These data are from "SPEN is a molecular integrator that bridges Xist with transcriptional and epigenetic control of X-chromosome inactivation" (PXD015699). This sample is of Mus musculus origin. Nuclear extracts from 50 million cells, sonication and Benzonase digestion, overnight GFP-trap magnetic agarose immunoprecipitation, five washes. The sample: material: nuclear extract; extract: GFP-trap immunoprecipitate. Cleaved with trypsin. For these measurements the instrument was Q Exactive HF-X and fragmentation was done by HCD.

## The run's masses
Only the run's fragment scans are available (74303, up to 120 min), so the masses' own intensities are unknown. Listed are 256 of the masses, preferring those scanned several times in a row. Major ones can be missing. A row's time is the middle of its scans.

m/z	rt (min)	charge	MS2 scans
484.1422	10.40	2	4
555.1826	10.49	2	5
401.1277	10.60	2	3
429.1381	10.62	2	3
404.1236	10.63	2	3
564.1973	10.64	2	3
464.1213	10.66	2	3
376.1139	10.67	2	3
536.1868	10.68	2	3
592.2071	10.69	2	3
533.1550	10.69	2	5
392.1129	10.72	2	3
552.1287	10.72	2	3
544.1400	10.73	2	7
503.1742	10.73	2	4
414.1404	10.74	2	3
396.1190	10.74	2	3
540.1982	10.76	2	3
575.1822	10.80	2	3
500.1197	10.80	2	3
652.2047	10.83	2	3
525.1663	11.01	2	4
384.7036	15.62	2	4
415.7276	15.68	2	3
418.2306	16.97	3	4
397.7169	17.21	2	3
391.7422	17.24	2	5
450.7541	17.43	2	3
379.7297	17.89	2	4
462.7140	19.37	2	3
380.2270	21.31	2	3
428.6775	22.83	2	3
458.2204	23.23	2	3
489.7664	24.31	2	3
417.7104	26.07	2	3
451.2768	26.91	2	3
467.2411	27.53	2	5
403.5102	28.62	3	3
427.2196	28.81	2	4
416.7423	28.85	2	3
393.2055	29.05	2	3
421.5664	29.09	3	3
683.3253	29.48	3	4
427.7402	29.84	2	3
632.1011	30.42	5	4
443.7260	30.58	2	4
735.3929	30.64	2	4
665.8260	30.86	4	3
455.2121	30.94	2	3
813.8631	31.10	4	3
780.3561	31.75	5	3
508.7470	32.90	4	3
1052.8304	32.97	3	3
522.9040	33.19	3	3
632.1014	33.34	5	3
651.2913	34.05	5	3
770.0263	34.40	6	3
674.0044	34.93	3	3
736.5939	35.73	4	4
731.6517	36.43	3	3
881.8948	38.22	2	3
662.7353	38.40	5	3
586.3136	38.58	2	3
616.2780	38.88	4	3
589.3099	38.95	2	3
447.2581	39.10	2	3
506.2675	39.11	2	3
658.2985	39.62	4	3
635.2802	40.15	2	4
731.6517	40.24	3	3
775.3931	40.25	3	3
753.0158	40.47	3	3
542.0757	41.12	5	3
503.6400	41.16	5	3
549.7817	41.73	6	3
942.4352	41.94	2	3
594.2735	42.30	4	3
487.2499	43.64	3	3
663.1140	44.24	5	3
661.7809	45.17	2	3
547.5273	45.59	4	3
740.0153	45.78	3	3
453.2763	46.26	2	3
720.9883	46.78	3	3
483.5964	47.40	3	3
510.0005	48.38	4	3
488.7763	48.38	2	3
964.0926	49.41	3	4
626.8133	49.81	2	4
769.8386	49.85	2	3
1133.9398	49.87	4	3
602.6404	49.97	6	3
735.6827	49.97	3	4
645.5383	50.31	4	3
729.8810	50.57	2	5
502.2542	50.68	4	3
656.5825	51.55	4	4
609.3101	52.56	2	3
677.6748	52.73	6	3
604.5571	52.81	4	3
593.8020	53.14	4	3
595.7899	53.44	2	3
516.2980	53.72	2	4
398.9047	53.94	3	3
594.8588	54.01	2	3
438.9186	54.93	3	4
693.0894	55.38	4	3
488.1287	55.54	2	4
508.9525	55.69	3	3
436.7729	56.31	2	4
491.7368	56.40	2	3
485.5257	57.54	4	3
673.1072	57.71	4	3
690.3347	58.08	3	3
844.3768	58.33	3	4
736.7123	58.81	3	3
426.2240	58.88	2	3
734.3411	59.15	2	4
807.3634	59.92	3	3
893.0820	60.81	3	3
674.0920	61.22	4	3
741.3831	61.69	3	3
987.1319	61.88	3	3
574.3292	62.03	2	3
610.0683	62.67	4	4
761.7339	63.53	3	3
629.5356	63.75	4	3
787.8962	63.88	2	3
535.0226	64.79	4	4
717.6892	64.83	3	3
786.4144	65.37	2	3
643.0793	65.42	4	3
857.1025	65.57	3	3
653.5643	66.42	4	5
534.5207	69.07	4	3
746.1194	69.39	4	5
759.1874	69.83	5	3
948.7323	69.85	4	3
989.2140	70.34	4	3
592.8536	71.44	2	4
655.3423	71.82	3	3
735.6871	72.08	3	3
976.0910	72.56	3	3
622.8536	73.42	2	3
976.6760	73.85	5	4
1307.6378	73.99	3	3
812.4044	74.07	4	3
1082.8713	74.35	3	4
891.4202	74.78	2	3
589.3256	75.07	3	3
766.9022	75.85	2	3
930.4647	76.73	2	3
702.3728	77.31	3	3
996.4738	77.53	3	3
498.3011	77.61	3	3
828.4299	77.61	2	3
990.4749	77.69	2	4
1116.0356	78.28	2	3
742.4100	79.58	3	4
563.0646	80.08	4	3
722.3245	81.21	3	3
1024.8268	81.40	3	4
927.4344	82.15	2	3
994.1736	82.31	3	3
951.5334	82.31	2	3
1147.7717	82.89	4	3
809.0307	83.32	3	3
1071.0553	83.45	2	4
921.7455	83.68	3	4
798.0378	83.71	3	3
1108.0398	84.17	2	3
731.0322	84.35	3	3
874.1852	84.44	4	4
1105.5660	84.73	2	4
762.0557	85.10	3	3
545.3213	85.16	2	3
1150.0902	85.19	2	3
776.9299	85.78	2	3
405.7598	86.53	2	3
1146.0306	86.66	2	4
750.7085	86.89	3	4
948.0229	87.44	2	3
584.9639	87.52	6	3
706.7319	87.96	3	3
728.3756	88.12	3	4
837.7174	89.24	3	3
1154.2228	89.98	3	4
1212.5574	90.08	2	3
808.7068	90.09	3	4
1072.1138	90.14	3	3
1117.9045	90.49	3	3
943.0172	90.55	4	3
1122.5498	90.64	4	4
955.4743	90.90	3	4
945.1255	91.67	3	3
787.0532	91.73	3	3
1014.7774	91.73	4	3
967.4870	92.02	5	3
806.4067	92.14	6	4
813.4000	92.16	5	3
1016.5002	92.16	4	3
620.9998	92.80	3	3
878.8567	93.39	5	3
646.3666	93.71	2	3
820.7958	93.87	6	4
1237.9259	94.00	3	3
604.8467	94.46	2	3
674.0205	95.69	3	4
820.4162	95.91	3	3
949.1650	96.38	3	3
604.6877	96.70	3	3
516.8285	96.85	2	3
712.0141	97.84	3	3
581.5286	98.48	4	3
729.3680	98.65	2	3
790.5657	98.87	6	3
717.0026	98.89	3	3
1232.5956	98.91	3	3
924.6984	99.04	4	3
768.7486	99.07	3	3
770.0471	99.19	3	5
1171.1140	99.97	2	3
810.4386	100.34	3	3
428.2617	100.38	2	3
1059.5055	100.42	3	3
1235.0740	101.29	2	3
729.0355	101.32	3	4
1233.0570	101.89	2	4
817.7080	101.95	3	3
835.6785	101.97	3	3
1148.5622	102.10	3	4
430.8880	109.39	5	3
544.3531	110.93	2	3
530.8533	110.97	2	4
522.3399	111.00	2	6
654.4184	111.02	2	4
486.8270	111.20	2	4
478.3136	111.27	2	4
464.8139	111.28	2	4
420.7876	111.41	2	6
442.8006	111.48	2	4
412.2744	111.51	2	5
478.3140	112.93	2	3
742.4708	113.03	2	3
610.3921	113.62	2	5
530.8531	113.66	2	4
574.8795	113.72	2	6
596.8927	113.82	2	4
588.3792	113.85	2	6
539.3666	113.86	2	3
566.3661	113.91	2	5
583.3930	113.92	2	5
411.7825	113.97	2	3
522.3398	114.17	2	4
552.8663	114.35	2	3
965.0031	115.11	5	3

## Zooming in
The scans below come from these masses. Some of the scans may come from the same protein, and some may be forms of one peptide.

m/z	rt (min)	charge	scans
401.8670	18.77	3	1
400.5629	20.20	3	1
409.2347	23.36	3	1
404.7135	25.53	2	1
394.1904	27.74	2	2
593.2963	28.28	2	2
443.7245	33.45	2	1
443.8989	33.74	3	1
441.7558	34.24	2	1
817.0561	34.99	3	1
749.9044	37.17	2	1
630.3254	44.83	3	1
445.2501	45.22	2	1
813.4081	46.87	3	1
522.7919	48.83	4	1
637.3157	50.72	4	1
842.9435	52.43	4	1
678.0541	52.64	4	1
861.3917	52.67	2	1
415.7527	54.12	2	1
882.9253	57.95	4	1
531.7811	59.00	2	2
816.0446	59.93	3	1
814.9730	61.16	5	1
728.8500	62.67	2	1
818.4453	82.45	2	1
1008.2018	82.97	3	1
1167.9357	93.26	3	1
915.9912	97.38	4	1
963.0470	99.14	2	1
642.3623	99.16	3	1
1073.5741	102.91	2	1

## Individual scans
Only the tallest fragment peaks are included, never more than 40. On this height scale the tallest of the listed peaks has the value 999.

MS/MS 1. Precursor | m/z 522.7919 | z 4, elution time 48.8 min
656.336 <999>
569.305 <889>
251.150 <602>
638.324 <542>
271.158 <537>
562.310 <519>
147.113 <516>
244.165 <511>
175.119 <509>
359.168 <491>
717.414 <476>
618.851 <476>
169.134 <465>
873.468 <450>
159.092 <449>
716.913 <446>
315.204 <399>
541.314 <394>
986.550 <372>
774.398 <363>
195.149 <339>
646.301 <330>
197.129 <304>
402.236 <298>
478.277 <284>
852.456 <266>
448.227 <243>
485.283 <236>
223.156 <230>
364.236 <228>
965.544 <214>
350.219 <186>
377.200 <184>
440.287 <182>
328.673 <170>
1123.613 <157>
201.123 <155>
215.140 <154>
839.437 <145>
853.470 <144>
Sequence: DSRPLSPVLHLVKDESPAK (prob. 99%)
From: SEC24 homolog B, COPII coat complex component (Sec24b, Q80ZX0)
Interpreted peaks: {"147.113": "y1", "169.134": "internal-PV-CO", "197.129": "internal-PV", "201.123": "y2-NH3", "223.156": "internal-LH-CO", "251.150": "internal-LH", "315.204": "y3", "328.673": "b6(2+)", "350.219": "internal-VLH", "359.168": "b3", "364.236": "internal-LHL", "377.200": "b7(2+)", "402.236": "y4", "478.277": "y13(3+)", "541.314": "a5", "562.310": "y10(2+)", "569.305": "b5", "618.851": "y11(2+)", "638.324": "b6-H2O", "646.301": "y6", "656.336": "b6", "716.913": "y13(2+)", "717.414": "y13(2+) iso1", "774.398": "y7", "852.456": "b8", "873.468": "y8", "965.544": "b9", "986.550": "y9", "1123.613": "y10"}

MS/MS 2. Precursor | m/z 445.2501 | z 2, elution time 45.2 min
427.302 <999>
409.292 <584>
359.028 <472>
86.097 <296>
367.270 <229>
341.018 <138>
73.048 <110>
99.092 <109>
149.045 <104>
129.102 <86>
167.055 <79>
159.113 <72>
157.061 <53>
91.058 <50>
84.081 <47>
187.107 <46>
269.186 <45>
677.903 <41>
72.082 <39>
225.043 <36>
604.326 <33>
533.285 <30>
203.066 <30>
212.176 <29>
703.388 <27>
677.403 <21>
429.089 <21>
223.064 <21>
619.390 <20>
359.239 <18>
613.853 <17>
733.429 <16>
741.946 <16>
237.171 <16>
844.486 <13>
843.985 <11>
Sequence: SVVAGLMGR (prob. 90%)
From: Dystonin (Dst, Q91ZU6)
Interpreted peaks: {"72.082": "imm V", "86.097": "imm L/I", "159.113": "a2", "187.107": "b2", "533.285": "y5", "604.326": "y6", "703.388": "y7"}

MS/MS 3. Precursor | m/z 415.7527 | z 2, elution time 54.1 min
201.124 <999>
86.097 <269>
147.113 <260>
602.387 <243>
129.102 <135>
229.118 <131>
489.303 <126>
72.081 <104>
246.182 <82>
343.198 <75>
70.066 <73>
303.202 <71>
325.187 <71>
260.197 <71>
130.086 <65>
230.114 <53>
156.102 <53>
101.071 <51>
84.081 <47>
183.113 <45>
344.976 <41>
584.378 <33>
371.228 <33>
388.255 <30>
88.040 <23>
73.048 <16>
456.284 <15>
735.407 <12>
Sequence: DILTQLK (prob. 98%)
From: RecQ-like DNA helicase BLM (Blm, O88700)
Interpreted peaks: {"84.081": "imm K-NH3", "86.097": "imm L/I", "88.040": "a1", "101.071": "imm Q", "129.102": "y1-H2O", "130.086": "y1-NH3", "147.113": "y1", "201.124": "a2", "229.118": "b2", "230.114": "internal-TQ", "260.197": "y2", "325.187": "internal-LTQ-H2O", "343.198": "internal-LTQ", "371.228": "y3-NH3", "388.255": "y3", "456.284": "internal-ILTQ", "489.303": "y4", "584.378": "y5-H2O", "602.387": "y5"}

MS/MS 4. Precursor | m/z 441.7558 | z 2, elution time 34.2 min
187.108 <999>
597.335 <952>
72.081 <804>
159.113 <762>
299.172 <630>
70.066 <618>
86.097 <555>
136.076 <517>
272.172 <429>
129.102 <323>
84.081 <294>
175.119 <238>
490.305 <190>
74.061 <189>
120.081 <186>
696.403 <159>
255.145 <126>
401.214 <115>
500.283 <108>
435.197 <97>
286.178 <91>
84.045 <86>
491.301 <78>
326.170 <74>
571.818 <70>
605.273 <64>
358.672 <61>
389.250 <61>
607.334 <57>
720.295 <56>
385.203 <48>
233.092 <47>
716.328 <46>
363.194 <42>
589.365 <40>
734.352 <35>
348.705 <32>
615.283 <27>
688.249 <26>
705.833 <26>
Sequence: SVVPVEPR (prob. 99%)
From: Zinc finger MYM-type protein 4 (Zmym4, A2A791)
Interpreted peaks: {"70.066": "imm P", "72.081": "imm V", "84.045": "imm E-H2O", "159.113": "a2", "175.119": "y1", "187.108": "b2", "255.145": "y2-NH3", "272.172": "y2", "286.178": "b3", "299.172": "y5(2+)", "326.170": "internal-PVE", "348.705": "y6(2+)", "401.214": "y3", "500.283": "y4", "597.335": "y5", "696.403": "y6"}

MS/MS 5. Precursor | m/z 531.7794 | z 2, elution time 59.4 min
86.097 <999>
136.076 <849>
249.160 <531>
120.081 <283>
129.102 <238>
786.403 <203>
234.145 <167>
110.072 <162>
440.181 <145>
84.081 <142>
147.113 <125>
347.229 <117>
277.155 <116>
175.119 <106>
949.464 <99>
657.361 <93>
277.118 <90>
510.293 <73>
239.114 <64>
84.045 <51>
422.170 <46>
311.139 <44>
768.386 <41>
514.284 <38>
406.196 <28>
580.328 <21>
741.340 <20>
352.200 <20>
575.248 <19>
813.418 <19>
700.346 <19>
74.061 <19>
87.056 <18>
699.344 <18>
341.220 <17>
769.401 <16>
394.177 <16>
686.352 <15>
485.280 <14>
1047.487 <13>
Sequence: LYEFYLSK (prob. 99%)
From: Zinc finger MYM-type protein 4 (Zmym4, A2A791)
Interpreted peaks: {"84.045": "imm E-H2O", "84.081": "imm K-NH3", "86.097": "imm L/I", "120.081": "imm F", "129.102": "y1-H2O", "136.076": "imm Y", "147.113": "y1", "234.145": "y2", "249.160": "a2", "277.118": "internal-EF", "277.155": "b2", "311.139": "internal-FY", "347.229": "y3", "406.196": "b3", "422.170": "internal-YEF-H2O", "440.181": "internal-YEF", "510.293": "y4", "657.361": "y5", "768.386": "y6-H2O", "786.403": "y6", "949.464": "y7"}

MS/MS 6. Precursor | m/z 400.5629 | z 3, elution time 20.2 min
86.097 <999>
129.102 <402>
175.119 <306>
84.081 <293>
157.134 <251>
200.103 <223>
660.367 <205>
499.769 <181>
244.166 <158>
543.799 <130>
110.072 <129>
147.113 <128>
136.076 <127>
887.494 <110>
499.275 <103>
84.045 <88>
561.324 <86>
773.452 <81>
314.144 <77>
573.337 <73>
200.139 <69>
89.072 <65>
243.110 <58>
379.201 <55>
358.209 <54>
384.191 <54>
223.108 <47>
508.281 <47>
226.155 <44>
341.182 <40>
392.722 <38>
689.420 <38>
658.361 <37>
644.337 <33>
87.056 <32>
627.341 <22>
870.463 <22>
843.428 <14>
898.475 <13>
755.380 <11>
Sequence: LAQNLSSKNPK (prob. 99%)
From: RecQ-like DNA helicase BLM (Blm, O88700)
Interpreted peaks: {"84.045": "imm Q-NH3", "84.081": "imm K-NH3", "86.097": "imm L/I", "87.056": "imm N", "129.102": "y1-H2O", "147.113": "y1", "157.134": "a2", "200.103": "internal-AQ", "226.155": "y2-H2O", "243.110": "internal-QN", "244.166": "y2", "314.144": "internal-AQN", "341.182": "y3-NH3", "358.209": "y3", "499.275": "y9-H2O(2+)", "499.769": "y9-NH3(2+)", "508.281": "y9(2+)", "543.799": "y10(2+)", "573.337": "y5", "627.341": "b6", "660.367": "y6", "773.452": "y7", "870.463": "y8-NH3", "887.494": "y8"}

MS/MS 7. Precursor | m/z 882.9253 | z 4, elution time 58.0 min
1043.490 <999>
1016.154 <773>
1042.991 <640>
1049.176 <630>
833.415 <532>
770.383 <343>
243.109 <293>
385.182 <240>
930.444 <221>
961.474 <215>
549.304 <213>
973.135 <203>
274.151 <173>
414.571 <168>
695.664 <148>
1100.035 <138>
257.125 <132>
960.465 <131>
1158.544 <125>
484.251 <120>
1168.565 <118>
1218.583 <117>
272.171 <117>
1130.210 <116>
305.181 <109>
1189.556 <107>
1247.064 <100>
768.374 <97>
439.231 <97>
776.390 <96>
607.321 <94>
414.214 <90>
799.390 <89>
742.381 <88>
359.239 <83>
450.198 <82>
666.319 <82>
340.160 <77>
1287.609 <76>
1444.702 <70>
Sequence: AANQVEETLHTHLPQNPETNFRDSSYPFASK (prob. 90%)
From: Zinc finger MYM-type protein 4 (Zmym4, A2A791)
Interpreted peaks: {"257.125": "b3", "305.181": "y3", "340.160": "internal-PQN", "385.182": "b4", "484.251": "b5", "549.304": "y5", "666.319": "b12(2+)", "695.664": "y18(3+)", "799.390": "y7", "930.444": "y16(2+)", "1042.991": "y18(2+)", "1043.490": "y18(2+) iso1", "1218.583": "y21(2+)", "1287.609": "y11-NH3", "1444.702": "b13"}

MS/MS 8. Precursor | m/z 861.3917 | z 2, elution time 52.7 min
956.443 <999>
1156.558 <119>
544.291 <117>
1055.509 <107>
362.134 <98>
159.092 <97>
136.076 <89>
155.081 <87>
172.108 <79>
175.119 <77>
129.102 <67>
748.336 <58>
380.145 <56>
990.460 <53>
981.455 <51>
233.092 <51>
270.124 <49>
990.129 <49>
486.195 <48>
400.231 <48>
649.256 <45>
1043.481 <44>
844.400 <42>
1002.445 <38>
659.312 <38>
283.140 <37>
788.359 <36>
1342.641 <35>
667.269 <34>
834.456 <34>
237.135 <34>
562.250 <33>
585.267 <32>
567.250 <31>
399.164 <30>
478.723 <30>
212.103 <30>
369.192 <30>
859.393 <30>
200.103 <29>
Sequence: YSEWTVPAEDGSPGAR (prob. 99%)
From: RecQ-like DNA helicase BLM (Blm, O88700)
Interpreted peaks: {"136.076": "imm Y", "155.081": "internal-PG", "159.092": "imm W", "175.119": "y1", "233.092": "b2-H2O", "362.134": "b3-H2O", "380.145": "b3", "400.231": "y4", "478.723": "y10(2+)", "544.291": "y6", "649.256": "b5-H2O", "659.312": "y7", "667.269": "b5", "748.336": "b6-H2O", "788.359": "y8", "859.393": "y9", "956.443": "y10", "1055.509": "y11", "1156.558": "y12", "1342.641": "y13"}

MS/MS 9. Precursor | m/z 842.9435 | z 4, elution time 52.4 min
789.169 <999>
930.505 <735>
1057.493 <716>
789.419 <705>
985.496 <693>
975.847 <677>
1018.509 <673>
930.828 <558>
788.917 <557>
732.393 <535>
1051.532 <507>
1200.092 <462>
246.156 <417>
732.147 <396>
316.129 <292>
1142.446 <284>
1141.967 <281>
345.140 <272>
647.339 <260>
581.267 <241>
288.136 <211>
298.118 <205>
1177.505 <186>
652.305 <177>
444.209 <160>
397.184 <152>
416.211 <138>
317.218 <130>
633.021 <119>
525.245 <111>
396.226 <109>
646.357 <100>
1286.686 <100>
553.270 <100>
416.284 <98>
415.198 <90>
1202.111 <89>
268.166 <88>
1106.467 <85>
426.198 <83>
Sequence: TDAGVHALSNAAHLDIQRRPGQSPFSPEVVAK (prob. 60%)
From: tRNA pseudouridine synthase-like 1 (Pusl1, A2ADA5), if the peptide is right
Interpreted peaks: {"317.218": "y3", "345.140": "b4", "416.211": "a5", "416.284": "y4", "426.198": "b5-H2O", "444.209": "b5", "553.270": "a6", "581.267": "b6", "652.305": "b7", "788.917": "y30(4+)", "789.169": "y30(4+) iso1", "789.419": "y30(4+) iso2", "975.847": "y27(3+)"}

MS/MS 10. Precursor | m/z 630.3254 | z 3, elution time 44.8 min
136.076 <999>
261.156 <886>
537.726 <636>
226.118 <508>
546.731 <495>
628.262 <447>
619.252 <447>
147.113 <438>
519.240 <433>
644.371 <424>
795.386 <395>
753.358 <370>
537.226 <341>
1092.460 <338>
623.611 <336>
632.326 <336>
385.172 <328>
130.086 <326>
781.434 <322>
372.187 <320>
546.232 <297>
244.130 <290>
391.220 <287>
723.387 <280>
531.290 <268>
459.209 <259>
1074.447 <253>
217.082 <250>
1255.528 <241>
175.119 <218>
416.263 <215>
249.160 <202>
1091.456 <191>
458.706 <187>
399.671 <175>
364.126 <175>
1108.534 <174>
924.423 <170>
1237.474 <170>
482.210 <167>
Sequence: TDAGVHALSNAAHLDIQR (prob. 90%)
From: tRNA pseudouridine synthase-like 1 (Pusl1, A2ADA5)
Interpreted peaks: {"175.119": "y1", "217.082": "b2", "391.220": "y6(2+)", "416.263": "y3", "531.290": "y4", "644.371": "y5", "723.387": "y13(2+)", "781.434": "y6", "1108.534": "b12"}

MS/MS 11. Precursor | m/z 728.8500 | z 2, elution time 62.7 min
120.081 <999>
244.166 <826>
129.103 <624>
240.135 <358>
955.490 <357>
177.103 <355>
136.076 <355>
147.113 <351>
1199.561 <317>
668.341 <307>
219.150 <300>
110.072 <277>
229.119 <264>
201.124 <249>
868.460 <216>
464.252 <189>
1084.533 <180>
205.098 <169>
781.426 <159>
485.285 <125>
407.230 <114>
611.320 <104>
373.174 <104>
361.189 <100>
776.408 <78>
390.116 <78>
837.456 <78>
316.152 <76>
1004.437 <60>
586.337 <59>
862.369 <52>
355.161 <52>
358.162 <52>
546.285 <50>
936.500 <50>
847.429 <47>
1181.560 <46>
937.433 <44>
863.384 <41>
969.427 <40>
Sequence: GSLDESSLGFGYPK (prob. 99%)
From: TNF receptor-associated factor 4 (Traf4, Q61382)
Interpreted peaks: {"120.081": "imm F", "129.103": "y1-H2O", "136.076": "imm Y", "147.113": "y1", "177.103": "internal-GF-CO", "201.124": "internal-SL", "205.098": "internal-GF", "229.119": "internal-LD", "240.135": "b3-H2O", "244.166": "y2", "316.152": "internal-SLD", "355.161": "b4-H2O", "358.162": "internal-LDE", "373.174": "b4", "407.230": "y3", "464.252": "y4", "611.320": "y5", "668.341": "y6", "781.426": "y7", "868.460": "y8", "955.490": "y9", "1084.533": "y10", "1181.560": "y11-H2O", "1199.561": "y11"}

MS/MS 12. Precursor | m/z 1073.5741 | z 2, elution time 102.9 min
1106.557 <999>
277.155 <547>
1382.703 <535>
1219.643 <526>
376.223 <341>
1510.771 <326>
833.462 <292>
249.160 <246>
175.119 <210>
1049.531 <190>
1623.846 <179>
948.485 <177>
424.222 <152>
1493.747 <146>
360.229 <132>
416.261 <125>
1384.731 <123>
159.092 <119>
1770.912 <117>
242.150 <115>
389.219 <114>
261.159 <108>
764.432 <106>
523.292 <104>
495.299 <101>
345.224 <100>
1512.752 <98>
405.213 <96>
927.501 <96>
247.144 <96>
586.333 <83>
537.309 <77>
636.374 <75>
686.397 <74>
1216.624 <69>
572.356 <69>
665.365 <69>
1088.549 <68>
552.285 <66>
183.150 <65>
Sequence: YLVFLQYLGTDFNGVAAVR (prob. 99%)
From: tRNA pseudouridine synthase-like 1 (Pusl1, A2ADA5)
Interpreted peaks: {"175.119": "y1", "242.150": "internal-LQ", "247.144": "internal-VF", "249.160": "a2", "261.159": "internal-FL", "277.155": "b2", "345.224": "y3", "360.229": "internal-LVF", "376.223": "b3", "389.219": "internal-FLQ", "405.213": "internal-LQY", "416.261": "y4", "495.299": "a4", "523.292": "b4", "552.285": "internal-FLQY", "572.356": "y6", "636.374": "b5", "686.397": "y7", "764.432": "b6", "833.462": "y8", "927.501": "b7", "948.485": "y9", "1049.531": "y10", "1088.549": "y11-H2O", "1106.557": "y11", "1219.643": "y12", "1382.703": "y13", "1493.747": "y14-NH3", "1510.771": "y14", "1623.846": "y15", "1770.912": "y16"}

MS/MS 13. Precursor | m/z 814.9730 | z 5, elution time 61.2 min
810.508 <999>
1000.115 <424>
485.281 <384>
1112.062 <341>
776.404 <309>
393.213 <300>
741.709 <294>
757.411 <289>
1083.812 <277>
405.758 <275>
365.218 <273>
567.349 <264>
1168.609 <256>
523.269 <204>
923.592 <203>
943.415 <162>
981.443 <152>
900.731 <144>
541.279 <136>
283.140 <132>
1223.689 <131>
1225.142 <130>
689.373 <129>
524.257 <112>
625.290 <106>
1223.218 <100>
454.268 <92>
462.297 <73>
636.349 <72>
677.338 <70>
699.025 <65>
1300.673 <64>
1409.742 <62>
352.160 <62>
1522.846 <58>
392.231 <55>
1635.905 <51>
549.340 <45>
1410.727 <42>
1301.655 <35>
Sequence: no confident match

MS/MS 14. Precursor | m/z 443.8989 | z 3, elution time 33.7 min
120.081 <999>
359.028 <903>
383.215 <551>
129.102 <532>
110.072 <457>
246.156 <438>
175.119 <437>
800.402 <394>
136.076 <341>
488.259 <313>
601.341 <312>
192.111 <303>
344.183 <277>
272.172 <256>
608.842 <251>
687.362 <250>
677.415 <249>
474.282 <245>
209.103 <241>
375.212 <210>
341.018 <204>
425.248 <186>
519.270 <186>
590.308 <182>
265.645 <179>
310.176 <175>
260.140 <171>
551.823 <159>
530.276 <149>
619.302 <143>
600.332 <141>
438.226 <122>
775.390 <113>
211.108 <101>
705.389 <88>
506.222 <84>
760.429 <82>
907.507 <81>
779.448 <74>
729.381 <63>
Sequence: AFRVPNDFHAR (prob. 99%)
From: tRNA pseudouridine synthase-like 1 (Pusl1, A2ADA5)
Interpreted peaks: {"110.072": "imm H", "120.081": "imm F", "175.119": "y1", "192.111": "y3(2+)", "209.103": "internal-HA", "246.156": "y2", "265.645": "y4(2+)", "375.212": "b3", "383.215": "y3", "438.226": "precursor-NH3(3+)", "474.282": "b4", "530.276": "y4", "800.402": "b7"}

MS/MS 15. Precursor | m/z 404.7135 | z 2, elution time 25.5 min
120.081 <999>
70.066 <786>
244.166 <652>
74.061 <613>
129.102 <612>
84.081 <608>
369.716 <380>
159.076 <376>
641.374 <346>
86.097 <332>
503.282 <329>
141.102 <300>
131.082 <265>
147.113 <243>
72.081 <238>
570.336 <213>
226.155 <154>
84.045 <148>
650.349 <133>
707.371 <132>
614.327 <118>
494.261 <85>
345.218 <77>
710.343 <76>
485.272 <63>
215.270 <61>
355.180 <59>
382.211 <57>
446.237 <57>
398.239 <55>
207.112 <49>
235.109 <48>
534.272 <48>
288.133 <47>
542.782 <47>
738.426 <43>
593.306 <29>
Sequence: TGFSATPK (prob. 99%)
From: RecQ-like DNA helicase BLM (Blm, O88700)
Interpreted peaks: {"70.066": "imm P", "74.061": "a1", "84.081": "imm K-NH3", "120.081": "imm F", "129.102": "y1-H2O", "131.082": "a2", "147.113": "y1", "159.076": "b2", "207.112": "internal-FS-CO", "226.155": "y2-H2O", "235.109": "internal-FS", "244.166": "y2", "288.133": "b3-H2O", "398.239": "y4-H2O", "485.272": "y5-H2O", "503.282": "y5", "650.349": "y6", "707.371": "y7"}

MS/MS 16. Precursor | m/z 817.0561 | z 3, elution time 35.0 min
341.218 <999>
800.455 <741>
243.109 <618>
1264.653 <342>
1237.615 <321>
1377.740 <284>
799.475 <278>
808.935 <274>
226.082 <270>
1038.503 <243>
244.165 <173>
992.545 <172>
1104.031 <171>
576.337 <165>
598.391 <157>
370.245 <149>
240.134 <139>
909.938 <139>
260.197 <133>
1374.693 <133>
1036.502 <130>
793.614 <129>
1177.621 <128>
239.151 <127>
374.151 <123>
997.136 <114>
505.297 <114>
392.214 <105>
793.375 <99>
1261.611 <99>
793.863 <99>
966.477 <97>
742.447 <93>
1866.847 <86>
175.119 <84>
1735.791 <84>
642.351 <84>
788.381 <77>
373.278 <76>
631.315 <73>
Sequence: NQMGSLATANSHPTNNENVQPPK (prob. 90%)
From: SEC24 homolog B, COPII coat complex component (Sec24b, Q80ZX0)
Interpreted peaks: {"226.082": "b2-NH3", "243.109": "b2", "244.165": "y2", "341.218": "y3", "374.151": "b3", "788.381": "y14(2+)", "909.938": "y17(2+)", "966.477": "y18(2+)", "1038.503": "y20(2+)", "1104.031": "y21(2+)", "1237.615": "y11", "1374.693": "y12"}

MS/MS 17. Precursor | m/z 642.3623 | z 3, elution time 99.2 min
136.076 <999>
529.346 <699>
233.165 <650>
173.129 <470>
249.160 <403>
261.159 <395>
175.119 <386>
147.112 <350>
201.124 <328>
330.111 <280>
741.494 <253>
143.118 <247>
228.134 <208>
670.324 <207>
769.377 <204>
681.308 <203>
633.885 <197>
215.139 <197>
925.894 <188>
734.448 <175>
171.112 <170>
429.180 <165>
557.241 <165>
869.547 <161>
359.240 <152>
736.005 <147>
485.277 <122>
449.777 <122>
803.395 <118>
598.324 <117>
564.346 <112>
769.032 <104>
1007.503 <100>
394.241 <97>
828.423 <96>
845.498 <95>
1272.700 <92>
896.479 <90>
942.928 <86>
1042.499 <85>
Sequence: IYPDPELEVQVLGLAIR (prob. 90%)
From: TNF receptor-associated factor 4 (Traf4, Q61382)
Interpreted peaks: {"136.076": "imm Y", "175.119": "y1", "249.160": "a2", "359.240": "y3", "529.346": "y5", "681.308": "internal-PDPELE", "741.494": "y7", "828.423": "b7", "869.547": "y8"}

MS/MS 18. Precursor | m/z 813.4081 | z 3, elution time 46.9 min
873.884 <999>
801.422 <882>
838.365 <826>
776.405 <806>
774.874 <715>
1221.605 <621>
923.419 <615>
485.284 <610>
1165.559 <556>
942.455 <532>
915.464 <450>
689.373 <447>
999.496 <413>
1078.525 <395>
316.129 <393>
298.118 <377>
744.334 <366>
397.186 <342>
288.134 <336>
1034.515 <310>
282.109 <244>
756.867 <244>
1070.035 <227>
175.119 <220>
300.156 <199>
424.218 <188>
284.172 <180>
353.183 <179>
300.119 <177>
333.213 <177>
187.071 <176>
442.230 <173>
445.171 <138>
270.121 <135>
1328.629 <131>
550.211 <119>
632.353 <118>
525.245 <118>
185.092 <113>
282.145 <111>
Sequence: EGLAALAYHAGLSDSARDEVQHK (prob. 90%)
From: RecQ-like DNA helicase BLM (Blm, O88700)
Interpreted peaks: {"187.071": "b2", "282.145": "b3-H2O", "284.172": "y2", "300.156": "b3", "353.183": "b4-H2O", "424.218": "b5-H2O", "442.230": "b5", "942.455": "y17(2+)", "1034.515": "y19(2+)", "1070.035": "y20(2+)"}

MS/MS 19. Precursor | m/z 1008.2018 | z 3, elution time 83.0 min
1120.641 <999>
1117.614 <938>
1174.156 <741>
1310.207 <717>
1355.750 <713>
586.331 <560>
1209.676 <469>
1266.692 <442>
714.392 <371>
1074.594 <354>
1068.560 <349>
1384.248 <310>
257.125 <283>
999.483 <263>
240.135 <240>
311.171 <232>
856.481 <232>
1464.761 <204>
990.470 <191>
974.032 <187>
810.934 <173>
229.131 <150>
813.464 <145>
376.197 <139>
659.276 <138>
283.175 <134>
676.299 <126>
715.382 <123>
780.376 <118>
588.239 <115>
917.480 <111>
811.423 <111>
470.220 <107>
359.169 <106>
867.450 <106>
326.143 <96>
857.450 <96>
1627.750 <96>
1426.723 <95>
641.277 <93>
Sequence: AGGAFSNALSSLNVLRPGEIPDAAFIHAAR (prob. 90%)
From: PAX3- and PAX7-binding protein 1 (Paxbp1, P58501)
Interpreted peaks: {"229.131": "y2-NH3", "257.125": "b4", "588.239": "b7-NH3", "659.276": "b8-NH3", "676.299": "b8", "810.934": "y15(2+)", "856.481": "y8", "974.032": "y18(2+)", "1068.560": "y10", "1117.614": "y21(2+)", "1174.156": "y22(2+)", "1209.676": "y23(2+)", "1266.692": "y24(2+)", "1310.207": "y25(2+)", "1464.761": "y14"}

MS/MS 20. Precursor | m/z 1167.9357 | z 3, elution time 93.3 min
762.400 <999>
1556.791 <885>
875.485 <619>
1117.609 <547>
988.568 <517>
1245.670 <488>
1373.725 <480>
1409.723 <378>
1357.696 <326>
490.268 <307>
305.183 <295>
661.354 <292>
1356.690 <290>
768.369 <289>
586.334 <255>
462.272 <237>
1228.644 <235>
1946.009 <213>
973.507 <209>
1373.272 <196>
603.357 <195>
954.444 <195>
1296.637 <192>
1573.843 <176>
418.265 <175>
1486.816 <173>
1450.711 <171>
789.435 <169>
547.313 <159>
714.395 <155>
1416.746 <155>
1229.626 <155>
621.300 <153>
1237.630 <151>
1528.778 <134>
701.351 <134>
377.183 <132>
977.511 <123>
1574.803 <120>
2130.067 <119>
Sequence: GYVGLIWPHSGEIFPTSSSLQQELITNELASK (prob. 99%)
From: Dystonin (Dst, Q91ZU6)
Interpreted peaks: {"305.183": "y3", "377.183": "b4", "418.265": "y4", "462.272": "a5", "490.268": "b5", "547.313": "y5", "603.357": "b6", "621.300": "internal-PHSGEI", "661.354": "y6", "762.400": "y7", "789.435": "b7", "875.485": "y8", "973.507": "y18(2+)", "988.568": "y9", "1117.609": "y10", "1228.644": "y11-NH3", "1245.670": "y11", "1296.637": "b12", "1356.690": "y12-NH3", "1357.696": "y12-NH3 iso1", "1373.725": "y12", "1409.723": "b13", "1486.816": "y13", "1556.791": "b14", "1573.843": "y14", "1946.009": "y18"}

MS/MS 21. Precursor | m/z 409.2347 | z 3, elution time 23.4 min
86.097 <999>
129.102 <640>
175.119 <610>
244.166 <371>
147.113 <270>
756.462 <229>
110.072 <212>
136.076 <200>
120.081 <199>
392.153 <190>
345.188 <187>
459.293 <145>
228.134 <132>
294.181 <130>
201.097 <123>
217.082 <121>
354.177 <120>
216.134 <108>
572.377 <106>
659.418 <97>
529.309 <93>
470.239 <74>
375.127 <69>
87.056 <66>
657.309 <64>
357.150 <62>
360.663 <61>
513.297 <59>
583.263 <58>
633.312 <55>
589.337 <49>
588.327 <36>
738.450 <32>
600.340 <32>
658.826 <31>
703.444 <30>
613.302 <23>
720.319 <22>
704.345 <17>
Sequence: LNNQPSLSKPK (prob. 99%)
From: RecQ-like DNA helicase BLM (Blm, O88700)
Interpreted peaks: {"86.097": "imm L/I", "87.056": "imm N", "129.102": "y1-H2O", "147.113": "y1", "216.134": "internal-SK", "228.134": "b2", "244.166": "y2", "357.150": "internal-NNQ", "459.293": "y4", "470.239": "b4", "572.377": "y5", "738.450": "y7-H2O", "756.462": "y7"}

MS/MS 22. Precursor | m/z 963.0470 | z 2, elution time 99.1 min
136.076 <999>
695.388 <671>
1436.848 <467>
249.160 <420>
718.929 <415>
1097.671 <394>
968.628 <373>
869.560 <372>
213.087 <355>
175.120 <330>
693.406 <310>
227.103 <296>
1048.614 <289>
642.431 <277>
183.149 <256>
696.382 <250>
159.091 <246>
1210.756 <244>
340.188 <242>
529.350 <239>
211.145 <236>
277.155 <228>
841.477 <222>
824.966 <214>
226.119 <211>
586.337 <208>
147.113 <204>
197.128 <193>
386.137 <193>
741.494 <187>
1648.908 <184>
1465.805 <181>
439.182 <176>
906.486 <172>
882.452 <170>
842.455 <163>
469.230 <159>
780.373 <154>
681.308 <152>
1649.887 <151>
Same neutral mass as scan 17, in a different charge state and at about the same time. Shared peaks include scan 17's y1, y5, y7 and y8.
Sequence: IYPDPELEVQVLGLAIR (prob. 90%)
From: TNF receptor-associated factor 4 (Traf4, Q61382)
Interpreted peaks: {"136.076": "imm Y", "175.120": "y1", "213.087": "internal-PD", "227.103": "internal-PE", "249.160": "a2", "277.155": "b2", "340.188": "internal-PEL", "439.182": "internal-PDPE", "469.230": "internal-PELE", "529.350": "y5", "642.431": "y6", "681.308": "internal-PDPELE", "718.929": "y13(2+)", "741.494": "y7", "824.966": "y15(2+)", "869.560": "y8", "968.628": "y9", "1097.671": "y10", "1210.756": "y11", "1436.848": "y13"}

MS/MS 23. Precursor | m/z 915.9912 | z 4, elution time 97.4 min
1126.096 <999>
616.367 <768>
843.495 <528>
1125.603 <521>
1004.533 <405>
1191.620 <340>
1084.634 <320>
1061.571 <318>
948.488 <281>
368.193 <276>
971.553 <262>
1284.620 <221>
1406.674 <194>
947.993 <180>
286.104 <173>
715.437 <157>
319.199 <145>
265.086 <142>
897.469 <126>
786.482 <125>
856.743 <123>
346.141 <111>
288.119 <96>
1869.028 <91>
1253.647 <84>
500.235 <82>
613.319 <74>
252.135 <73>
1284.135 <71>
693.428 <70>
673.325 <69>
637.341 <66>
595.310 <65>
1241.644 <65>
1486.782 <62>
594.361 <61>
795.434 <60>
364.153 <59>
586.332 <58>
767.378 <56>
Sequence: DSTPVIANVVSLASAPAAQPTANTNSVLQGAVPTVTAK (prob. 90%)
From: Zinc finger MYM-type protein 4 (Zmym4, A2A791)
Interpreted peaks: {"286.104": "b3-H2O", "319.199": "y3", "368.193": "internal-PAAQ", "500.235": "b5", "594.361": "internal-PVIANV", "595.310": "b6-H2O", "613.319": "b6", "616.367": "y6", "715.437": "y7", "786.482": "y8", "843.495": "y9", "897.469": "b9", "971.553": "y10", "1061.571": "y22-NH3(2+)", "1084.634": "y11", "1869.028": "y19"}

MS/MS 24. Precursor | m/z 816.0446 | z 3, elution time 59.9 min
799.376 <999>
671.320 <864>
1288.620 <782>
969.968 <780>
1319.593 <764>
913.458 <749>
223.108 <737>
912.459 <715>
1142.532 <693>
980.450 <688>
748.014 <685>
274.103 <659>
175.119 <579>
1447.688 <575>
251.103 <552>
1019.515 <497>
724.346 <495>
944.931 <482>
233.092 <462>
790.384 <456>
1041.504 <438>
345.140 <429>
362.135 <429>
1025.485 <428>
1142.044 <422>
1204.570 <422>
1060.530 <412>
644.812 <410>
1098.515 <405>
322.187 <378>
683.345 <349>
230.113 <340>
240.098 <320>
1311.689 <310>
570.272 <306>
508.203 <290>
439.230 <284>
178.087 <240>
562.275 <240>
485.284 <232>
Sequence: YSEQYSAAVKDYELQTMTYR (prob. 99%)
From: Dystonin (Dst, Q91ZU6)
Interpreted peaks: {"175.119": "y1", "223.108": "a2", "230.113": "internal-QT", "233.092": "b2-H2O", "251.103": "b2", "345.140": "internal-SEQ", "362.135": "b3-H2O", "439.230": "y3", "508.203": "b4", "570.272": "y4", "671.320": "y5", "724.346": "y11(2+)", "799.376": "y6", "912.459": "y7", "913.458": "y7 iso1", "969.968": "y16(2+)", "1025.485": "y17-NH3(2+)", "1041.504": "y8", "1098.515": "y18(2+)", "1204.570": "y9", "1319.593": "y10", "1447.688": "y11"}

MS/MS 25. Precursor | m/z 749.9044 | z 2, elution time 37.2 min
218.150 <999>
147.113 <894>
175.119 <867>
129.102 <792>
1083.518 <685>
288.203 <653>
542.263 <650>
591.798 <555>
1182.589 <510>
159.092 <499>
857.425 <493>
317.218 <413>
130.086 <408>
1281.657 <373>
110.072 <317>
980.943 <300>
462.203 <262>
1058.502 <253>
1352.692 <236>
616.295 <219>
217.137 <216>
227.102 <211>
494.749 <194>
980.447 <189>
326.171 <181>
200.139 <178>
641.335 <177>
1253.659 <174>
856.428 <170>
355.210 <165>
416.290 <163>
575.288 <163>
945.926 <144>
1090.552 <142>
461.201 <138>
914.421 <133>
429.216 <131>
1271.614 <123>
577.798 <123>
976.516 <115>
Sequence: RPGQSPFSPEVVAK (prob. 90%)
From: tRNA pseudouridine synthase-like 1 (Pusl1, A2ADA5)
Interpreted peaks: {"129.102": "y1-H2O", "130.086": "y1-NH3", "147.113": "y1", "200.139": "y2-H2O", "218.150": "y2", "227.102": "internal-PE", "317.218": "y3", "326.171": "internal-PEV", "416.290": "y4", "429.216": "b8(2+)", "461.201": "internal-FSPE", "542.263": "b10(2+)", "591.798": "b11(2+)", "641.335": "b12(2+)", "857.425": "b8", "1083.518": "b10", "1182.589": "b11", "1253.659": "a12", "1281.657": "b12", "1352.692": "b13"}

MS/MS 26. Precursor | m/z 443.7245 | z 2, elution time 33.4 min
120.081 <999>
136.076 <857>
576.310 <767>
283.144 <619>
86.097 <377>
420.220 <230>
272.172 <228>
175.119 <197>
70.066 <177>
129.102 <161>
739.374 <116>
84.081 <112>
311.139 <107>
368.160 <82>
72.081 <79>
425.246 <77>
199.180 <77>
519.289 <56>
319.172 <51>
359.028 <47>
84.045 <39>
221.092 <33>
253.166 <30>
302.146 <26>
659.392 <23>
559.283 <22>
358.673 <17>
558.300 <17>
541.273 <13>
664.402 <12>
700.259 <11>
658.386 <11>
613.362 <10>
Sequence: FYGVTGSR (prob. 99%)
From: RecQ-like DNA helicase BLM (Blm, O88700)
Interpreted peaks: {"72.081": "imm V", "120.081": "imm F", "136.076": "imm Y", "175.119": "y1", "221.092": "internal-YG", "283.144": "a2", "302.146": "y3-NH3", "311.139": "b2", "319.172": "y3", "368.160": "b3", "420.220": "y4", "519.289": "y5", "558.300": "y6-H2O", "559.283": "y6-NH3", "576.310": "y6", "739.374": "y7"}

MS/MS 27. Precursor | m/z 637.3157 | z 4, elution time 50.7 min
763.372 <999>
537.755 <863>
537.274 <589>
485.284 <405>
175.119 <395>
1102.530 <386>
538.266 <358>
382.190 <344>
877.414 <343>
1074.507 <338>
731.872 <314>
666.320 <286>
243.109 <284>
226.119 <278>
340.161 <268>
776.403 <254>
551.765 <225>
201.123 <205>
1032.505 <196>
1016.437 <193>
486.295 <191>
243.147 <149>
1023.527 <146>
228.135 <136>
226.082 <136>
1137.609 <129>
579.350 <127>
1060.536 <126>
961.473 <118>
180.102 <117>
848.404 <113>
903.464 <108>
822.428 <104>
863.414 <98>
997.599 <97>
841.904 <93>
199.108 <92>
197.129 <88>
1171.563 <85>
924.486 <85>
Sequence: AANQVEETLHTHLPQNPETNFR (prob. 90%)
From: Zinc finger MYM-type protein 4 (Zmym4, A2A791)
Interpreted peaks: {"175.119": "y1", "340.161": "internal-PQN", "382.190": "y6(2+)", "537.274": "y4", "538.266": "b10-H2O(2+)", "551.765": "y9(2+)", "666.320": "y5", "763.372": "y6", "877.414": "y7", "1102.530": "y9"}

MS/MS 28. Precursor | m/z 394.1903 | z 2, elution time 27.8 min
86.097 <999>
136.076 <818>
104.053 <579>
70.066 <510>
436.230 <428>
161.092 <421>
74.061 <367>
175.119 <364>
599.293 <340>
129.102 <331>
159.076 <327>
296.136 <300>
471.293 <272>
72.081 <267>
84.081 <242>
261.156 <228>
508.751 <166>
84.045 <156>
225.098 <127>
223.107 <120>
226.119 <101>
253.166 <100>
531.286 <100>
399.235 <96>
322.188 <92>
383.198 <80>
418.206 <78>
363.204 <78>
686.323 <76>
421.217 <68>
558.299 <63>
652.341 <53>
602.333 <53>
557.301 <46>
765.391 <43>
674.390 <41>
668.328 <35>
Sequence: TSYGGFR (prob. 99%)
From: RecQ-like DNA helicase BLM (Blm, O88700)
Interpreted peaks: {"74.061": "a1", "136.076": "imm Y", "161.092": "a2", "175.119": "y1", "322.188": "y2", "436.230": "y4", "599.293": "y5", "686.323": "y6"}

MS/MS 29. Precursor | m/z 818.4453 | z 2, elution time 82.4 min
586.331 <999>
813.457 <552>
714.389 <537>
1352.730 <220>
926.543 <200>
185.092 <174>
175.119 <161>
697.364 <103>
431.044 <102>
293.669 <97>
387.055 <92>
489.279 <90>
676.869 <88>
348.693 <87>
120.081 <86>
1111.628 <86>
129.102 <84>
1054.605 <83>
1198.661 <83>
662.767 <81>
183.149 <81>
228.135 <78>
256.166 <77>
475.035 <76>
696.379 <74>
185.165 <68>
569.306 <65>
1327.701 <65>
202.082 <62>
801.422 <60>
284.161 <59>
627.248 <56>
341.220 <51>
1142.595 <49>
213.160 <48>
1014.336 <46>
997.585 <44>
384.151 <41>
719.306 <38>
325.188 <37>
Sequence: [Acetyl]-AAVPLNNLQEQLQR (prob. 90%)
From: RecQ-like DNA helicase BLM (Blm, O88700)
Interpreted peaks: {"175.119": "y1", "185.092": "b2", "256.166": "a3", "284.161": "b3", "676.869": "y11(2+)", "801.422": "y6", "1142.595": "y9", "1352.730": "y11"}

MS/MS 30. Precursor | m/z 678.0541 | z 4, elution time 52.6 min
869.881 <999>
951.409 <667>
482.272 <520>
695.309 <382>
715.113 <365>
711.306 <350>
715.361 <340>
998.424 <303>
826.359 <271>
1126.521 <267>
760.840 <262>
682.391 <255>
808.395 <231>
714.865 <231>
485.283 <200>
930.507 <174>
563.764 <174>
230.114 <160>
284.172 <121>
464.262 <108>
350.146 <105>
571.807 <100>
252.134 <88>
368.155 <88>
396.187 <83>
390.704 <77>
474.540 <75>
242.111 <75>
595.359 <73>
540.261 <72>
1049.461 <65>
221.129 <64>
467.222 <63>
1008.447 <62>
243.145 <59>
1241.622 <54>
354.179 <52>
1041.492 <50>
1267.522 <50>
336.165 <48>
Sequence: ETHVNNLYSMVH[Oxidation]YCE[Dehydrated]NITECRR (prob. 25%); or ETHVNNLYSM[Oxidation]VHYCENITE[Dehydrated]CRR (prob. 5%); or ETHVNNLYSM[Oxidation]VHYCE[Dehydrated]NITECRR (prob. 5%)
The site of the modification is ambiguous.
From: RecQ-like DNA helicase BLM (Blm, O88700), if the peptide is right
Interpreted peaks under the best match: {"350.146": "b3-H2O", "368.155": "b3", "396.187": "b7-NH3(2+)", "467.222": "b4", "474.540": "y11(3+)", "695.309": "b6", "711.306": "y11(2+)", "760.840": "y12(2+)", "808.395": "b7", "826.359": "y13(2+)", "869.881": "y14(2+)", "951.409": "y15(2+)"}

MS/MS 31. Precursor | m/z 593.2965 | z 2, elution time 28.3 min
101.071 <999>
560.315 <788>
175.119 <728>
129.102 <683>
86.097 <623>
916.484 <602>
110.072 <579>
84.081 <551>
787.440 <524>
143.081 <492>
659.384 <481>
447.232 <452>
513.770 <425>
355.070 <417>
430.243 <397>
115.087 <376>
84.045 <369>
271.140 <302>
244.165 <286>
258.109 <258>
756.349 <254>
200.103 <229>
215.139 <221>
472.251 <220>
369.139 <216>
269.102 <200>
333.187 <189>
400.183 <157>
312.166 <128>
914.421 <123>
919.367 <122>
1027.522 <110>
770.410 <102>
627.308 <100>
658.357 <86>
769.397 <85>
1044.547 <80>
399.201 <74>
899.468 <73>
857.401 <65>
Sequence: [Acetyl]-AEREVETGPR (prob. 99%)
From: Zinc finger MYM-type protein 4 (Zmym4, A2A791)
Interpreted peaks: {"84.045": "imm E-H2O", "175.119": "y1", "271.140": "y5-H2O(2+)", "312.166": "y3-NH3", "399.201": "b3", "430.243": "y4", "472.251": "y8(2+)", "627.308": "b5", "658.357": "y6", "756.349": "b6", "769.397": "y7-H2O", "857.401": "b7", "914.421": "b8"}

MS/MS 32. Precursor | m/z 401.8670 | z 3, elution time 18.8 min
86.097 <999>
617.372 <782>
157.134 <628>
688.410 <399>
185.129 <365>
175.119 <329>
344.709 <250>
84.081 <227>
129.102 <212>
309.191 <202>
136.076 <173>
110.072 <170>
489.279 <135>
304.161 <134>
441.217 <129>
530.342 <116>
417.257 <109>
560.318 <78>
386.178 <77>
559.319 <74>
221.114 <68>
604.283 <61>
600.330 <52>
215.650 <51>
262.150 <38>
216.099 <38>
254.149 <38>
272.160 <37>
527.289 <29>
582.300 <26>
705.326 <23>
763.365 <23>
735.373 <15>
Sequence: NRDLTYHER (prob. 99%)
From: Zinc finger MYM-type protein 4 (Zmym4, A2A791)
Interpreted peaks: {"86.097": "imm L/I", "110.072": "imm H", "136.076": "imm Y", "175.119": "y1", "221.114": "y3(2+)", "304.161": "y2", "386.178": "b3", "441.217": "y3", "582.300": "b5-H2O", "604.283": "y4", "705.326": "y5"}

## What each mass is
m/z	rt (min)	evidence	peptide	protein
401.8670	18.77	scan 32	NRDLTYHER	Zmym4
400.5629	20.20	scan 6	LAQNLSSKNPK	Blm
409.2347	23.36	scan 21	LNNQPSLSKPK	Blm
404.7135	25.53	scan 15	TGFSATPK	Blm
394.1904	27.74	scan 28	TSYGGFR	Blm
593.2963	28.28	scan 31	[Acetyl]-AEREVETGPR	Zmym4
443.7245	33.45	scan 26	FYGVTGSR	Blm
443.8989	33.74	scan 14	AFRVPNDFHAR	Pusl1
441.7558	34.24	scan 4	SVVPVEPR	Zmym4
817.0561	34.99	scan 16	NQMGSLATANSHPTNNENVQPPK	Sec24b
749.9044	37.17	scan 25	RPGQSPFSPEVVAK	Pusl1
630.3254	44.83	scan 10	TDAGVHALSNAAHLDIQR	Pusl1
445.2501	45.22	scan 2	SVVAGLMGR	Dst
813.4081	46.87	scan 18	EGLAALAYHAGLSDSARDEVQHK	Blm
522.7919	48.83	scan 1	DSRPLSPVLHLVKDESPAK	Sec24b
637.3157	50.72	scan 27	AANQVEETLHTHLPQNPETNFR	Zmym4
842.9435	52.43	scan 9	TDAGVHALSNAAHLDIQRRPGQSPFSPEVVAK (uncertain)	Pusl1, if the peptide is right
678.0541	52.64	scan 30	ETHVNNLYSMVH[Oxidation]YCE[Dehydrated]NITECRR (only a guess)	Blm, if the peptide is right
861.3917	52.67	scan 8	YSEWTVPAEDGSPGAR	Blm
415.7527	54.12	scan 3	DILTQLK	Blm
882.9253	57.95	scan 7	AANQVEETLHTHLPQNPETNFRDSSYPFASK	Zmym4
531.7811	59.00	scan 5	LYEFYLSK	Zmym4
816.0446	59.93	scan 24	YSEQYSAAVKDYELQTMTYR	Dst
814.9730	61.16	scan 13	no label	-
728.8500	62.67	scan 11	GSLDESSLGFGYPK	Traf4
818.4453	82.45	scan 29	[Acetyl]-AAVPLNNLQEQLQR	Blm
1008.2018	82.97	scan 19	AGGAFSNALSSLNVLRPGEIPDAAFIHAAR	Paxbp1
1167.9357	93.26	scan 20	GYVGLIWPHSGEIFPTSSSLQQELITNELASK	Dst
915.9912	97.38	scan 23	DSTPVIANVVSLASAPAAQPTANTNSVLQGAVPTVTAK	Zmym4
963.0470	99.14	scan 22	IYPDPELEVQVLGLAIR	Traf4
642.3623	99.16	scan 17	IYPDPELEVQVLGLAIR	Traf4
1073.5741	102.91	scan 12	YLVFLQYLGTDFNGVAAVR	Pusl1

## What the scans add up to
- Scans 1 and 16: 2 peptides of SEC24 homolog B, COPII coat complex component (Sec24b, Q80ZX0). These scans cover residues 276-298 and 1202-1220 of its 1251 residues.
- Scans 2, 20 and 24: 3 peptides of Dystonin (Dst, Q91ZU6). These scans cover residues 861-869, 1353-1372 and 1855-1886 of its 7393 residues.
- Scans 3, 6, 8, 15, 18, 21, 26, 28 and 29: 9 peptides of RecQ-like DNA helicase BLM (Blm, O88700). These scans cover residues 2-15, 21-31, 482-489, 638-648, 848-854, 919-941, 1290-1305, 1349-1355 and 1372-1379 of its 1416 residues. Scan 30 may belong here too.
- Scans 4, 5, 7, 23, 27, 31 and 32: 7 peptides of Zinc finger MYM-type protein 4 (Zmym4, A2A791). These scans cover residues 2-11, 171-179, 202-232, 882-919, 1182-1189 and 1473-1480 of its 1549 residues.
- Scans 10, 12, 14 and 25: 4 peptides of tRNA pseudouridine synthase-like 1 (Pusl1, A2ADA5). These scans cover residues 14-32, 65-96 and 112-122 of its 291 residues. Scan 9 may belong here too.
- Scans 11, 17 and 22: 2 peptides of TNF receptor-associated factor 4 (Traf4, Q61382). These scans cover residues 66-82 and 425-438 of its 470 residues.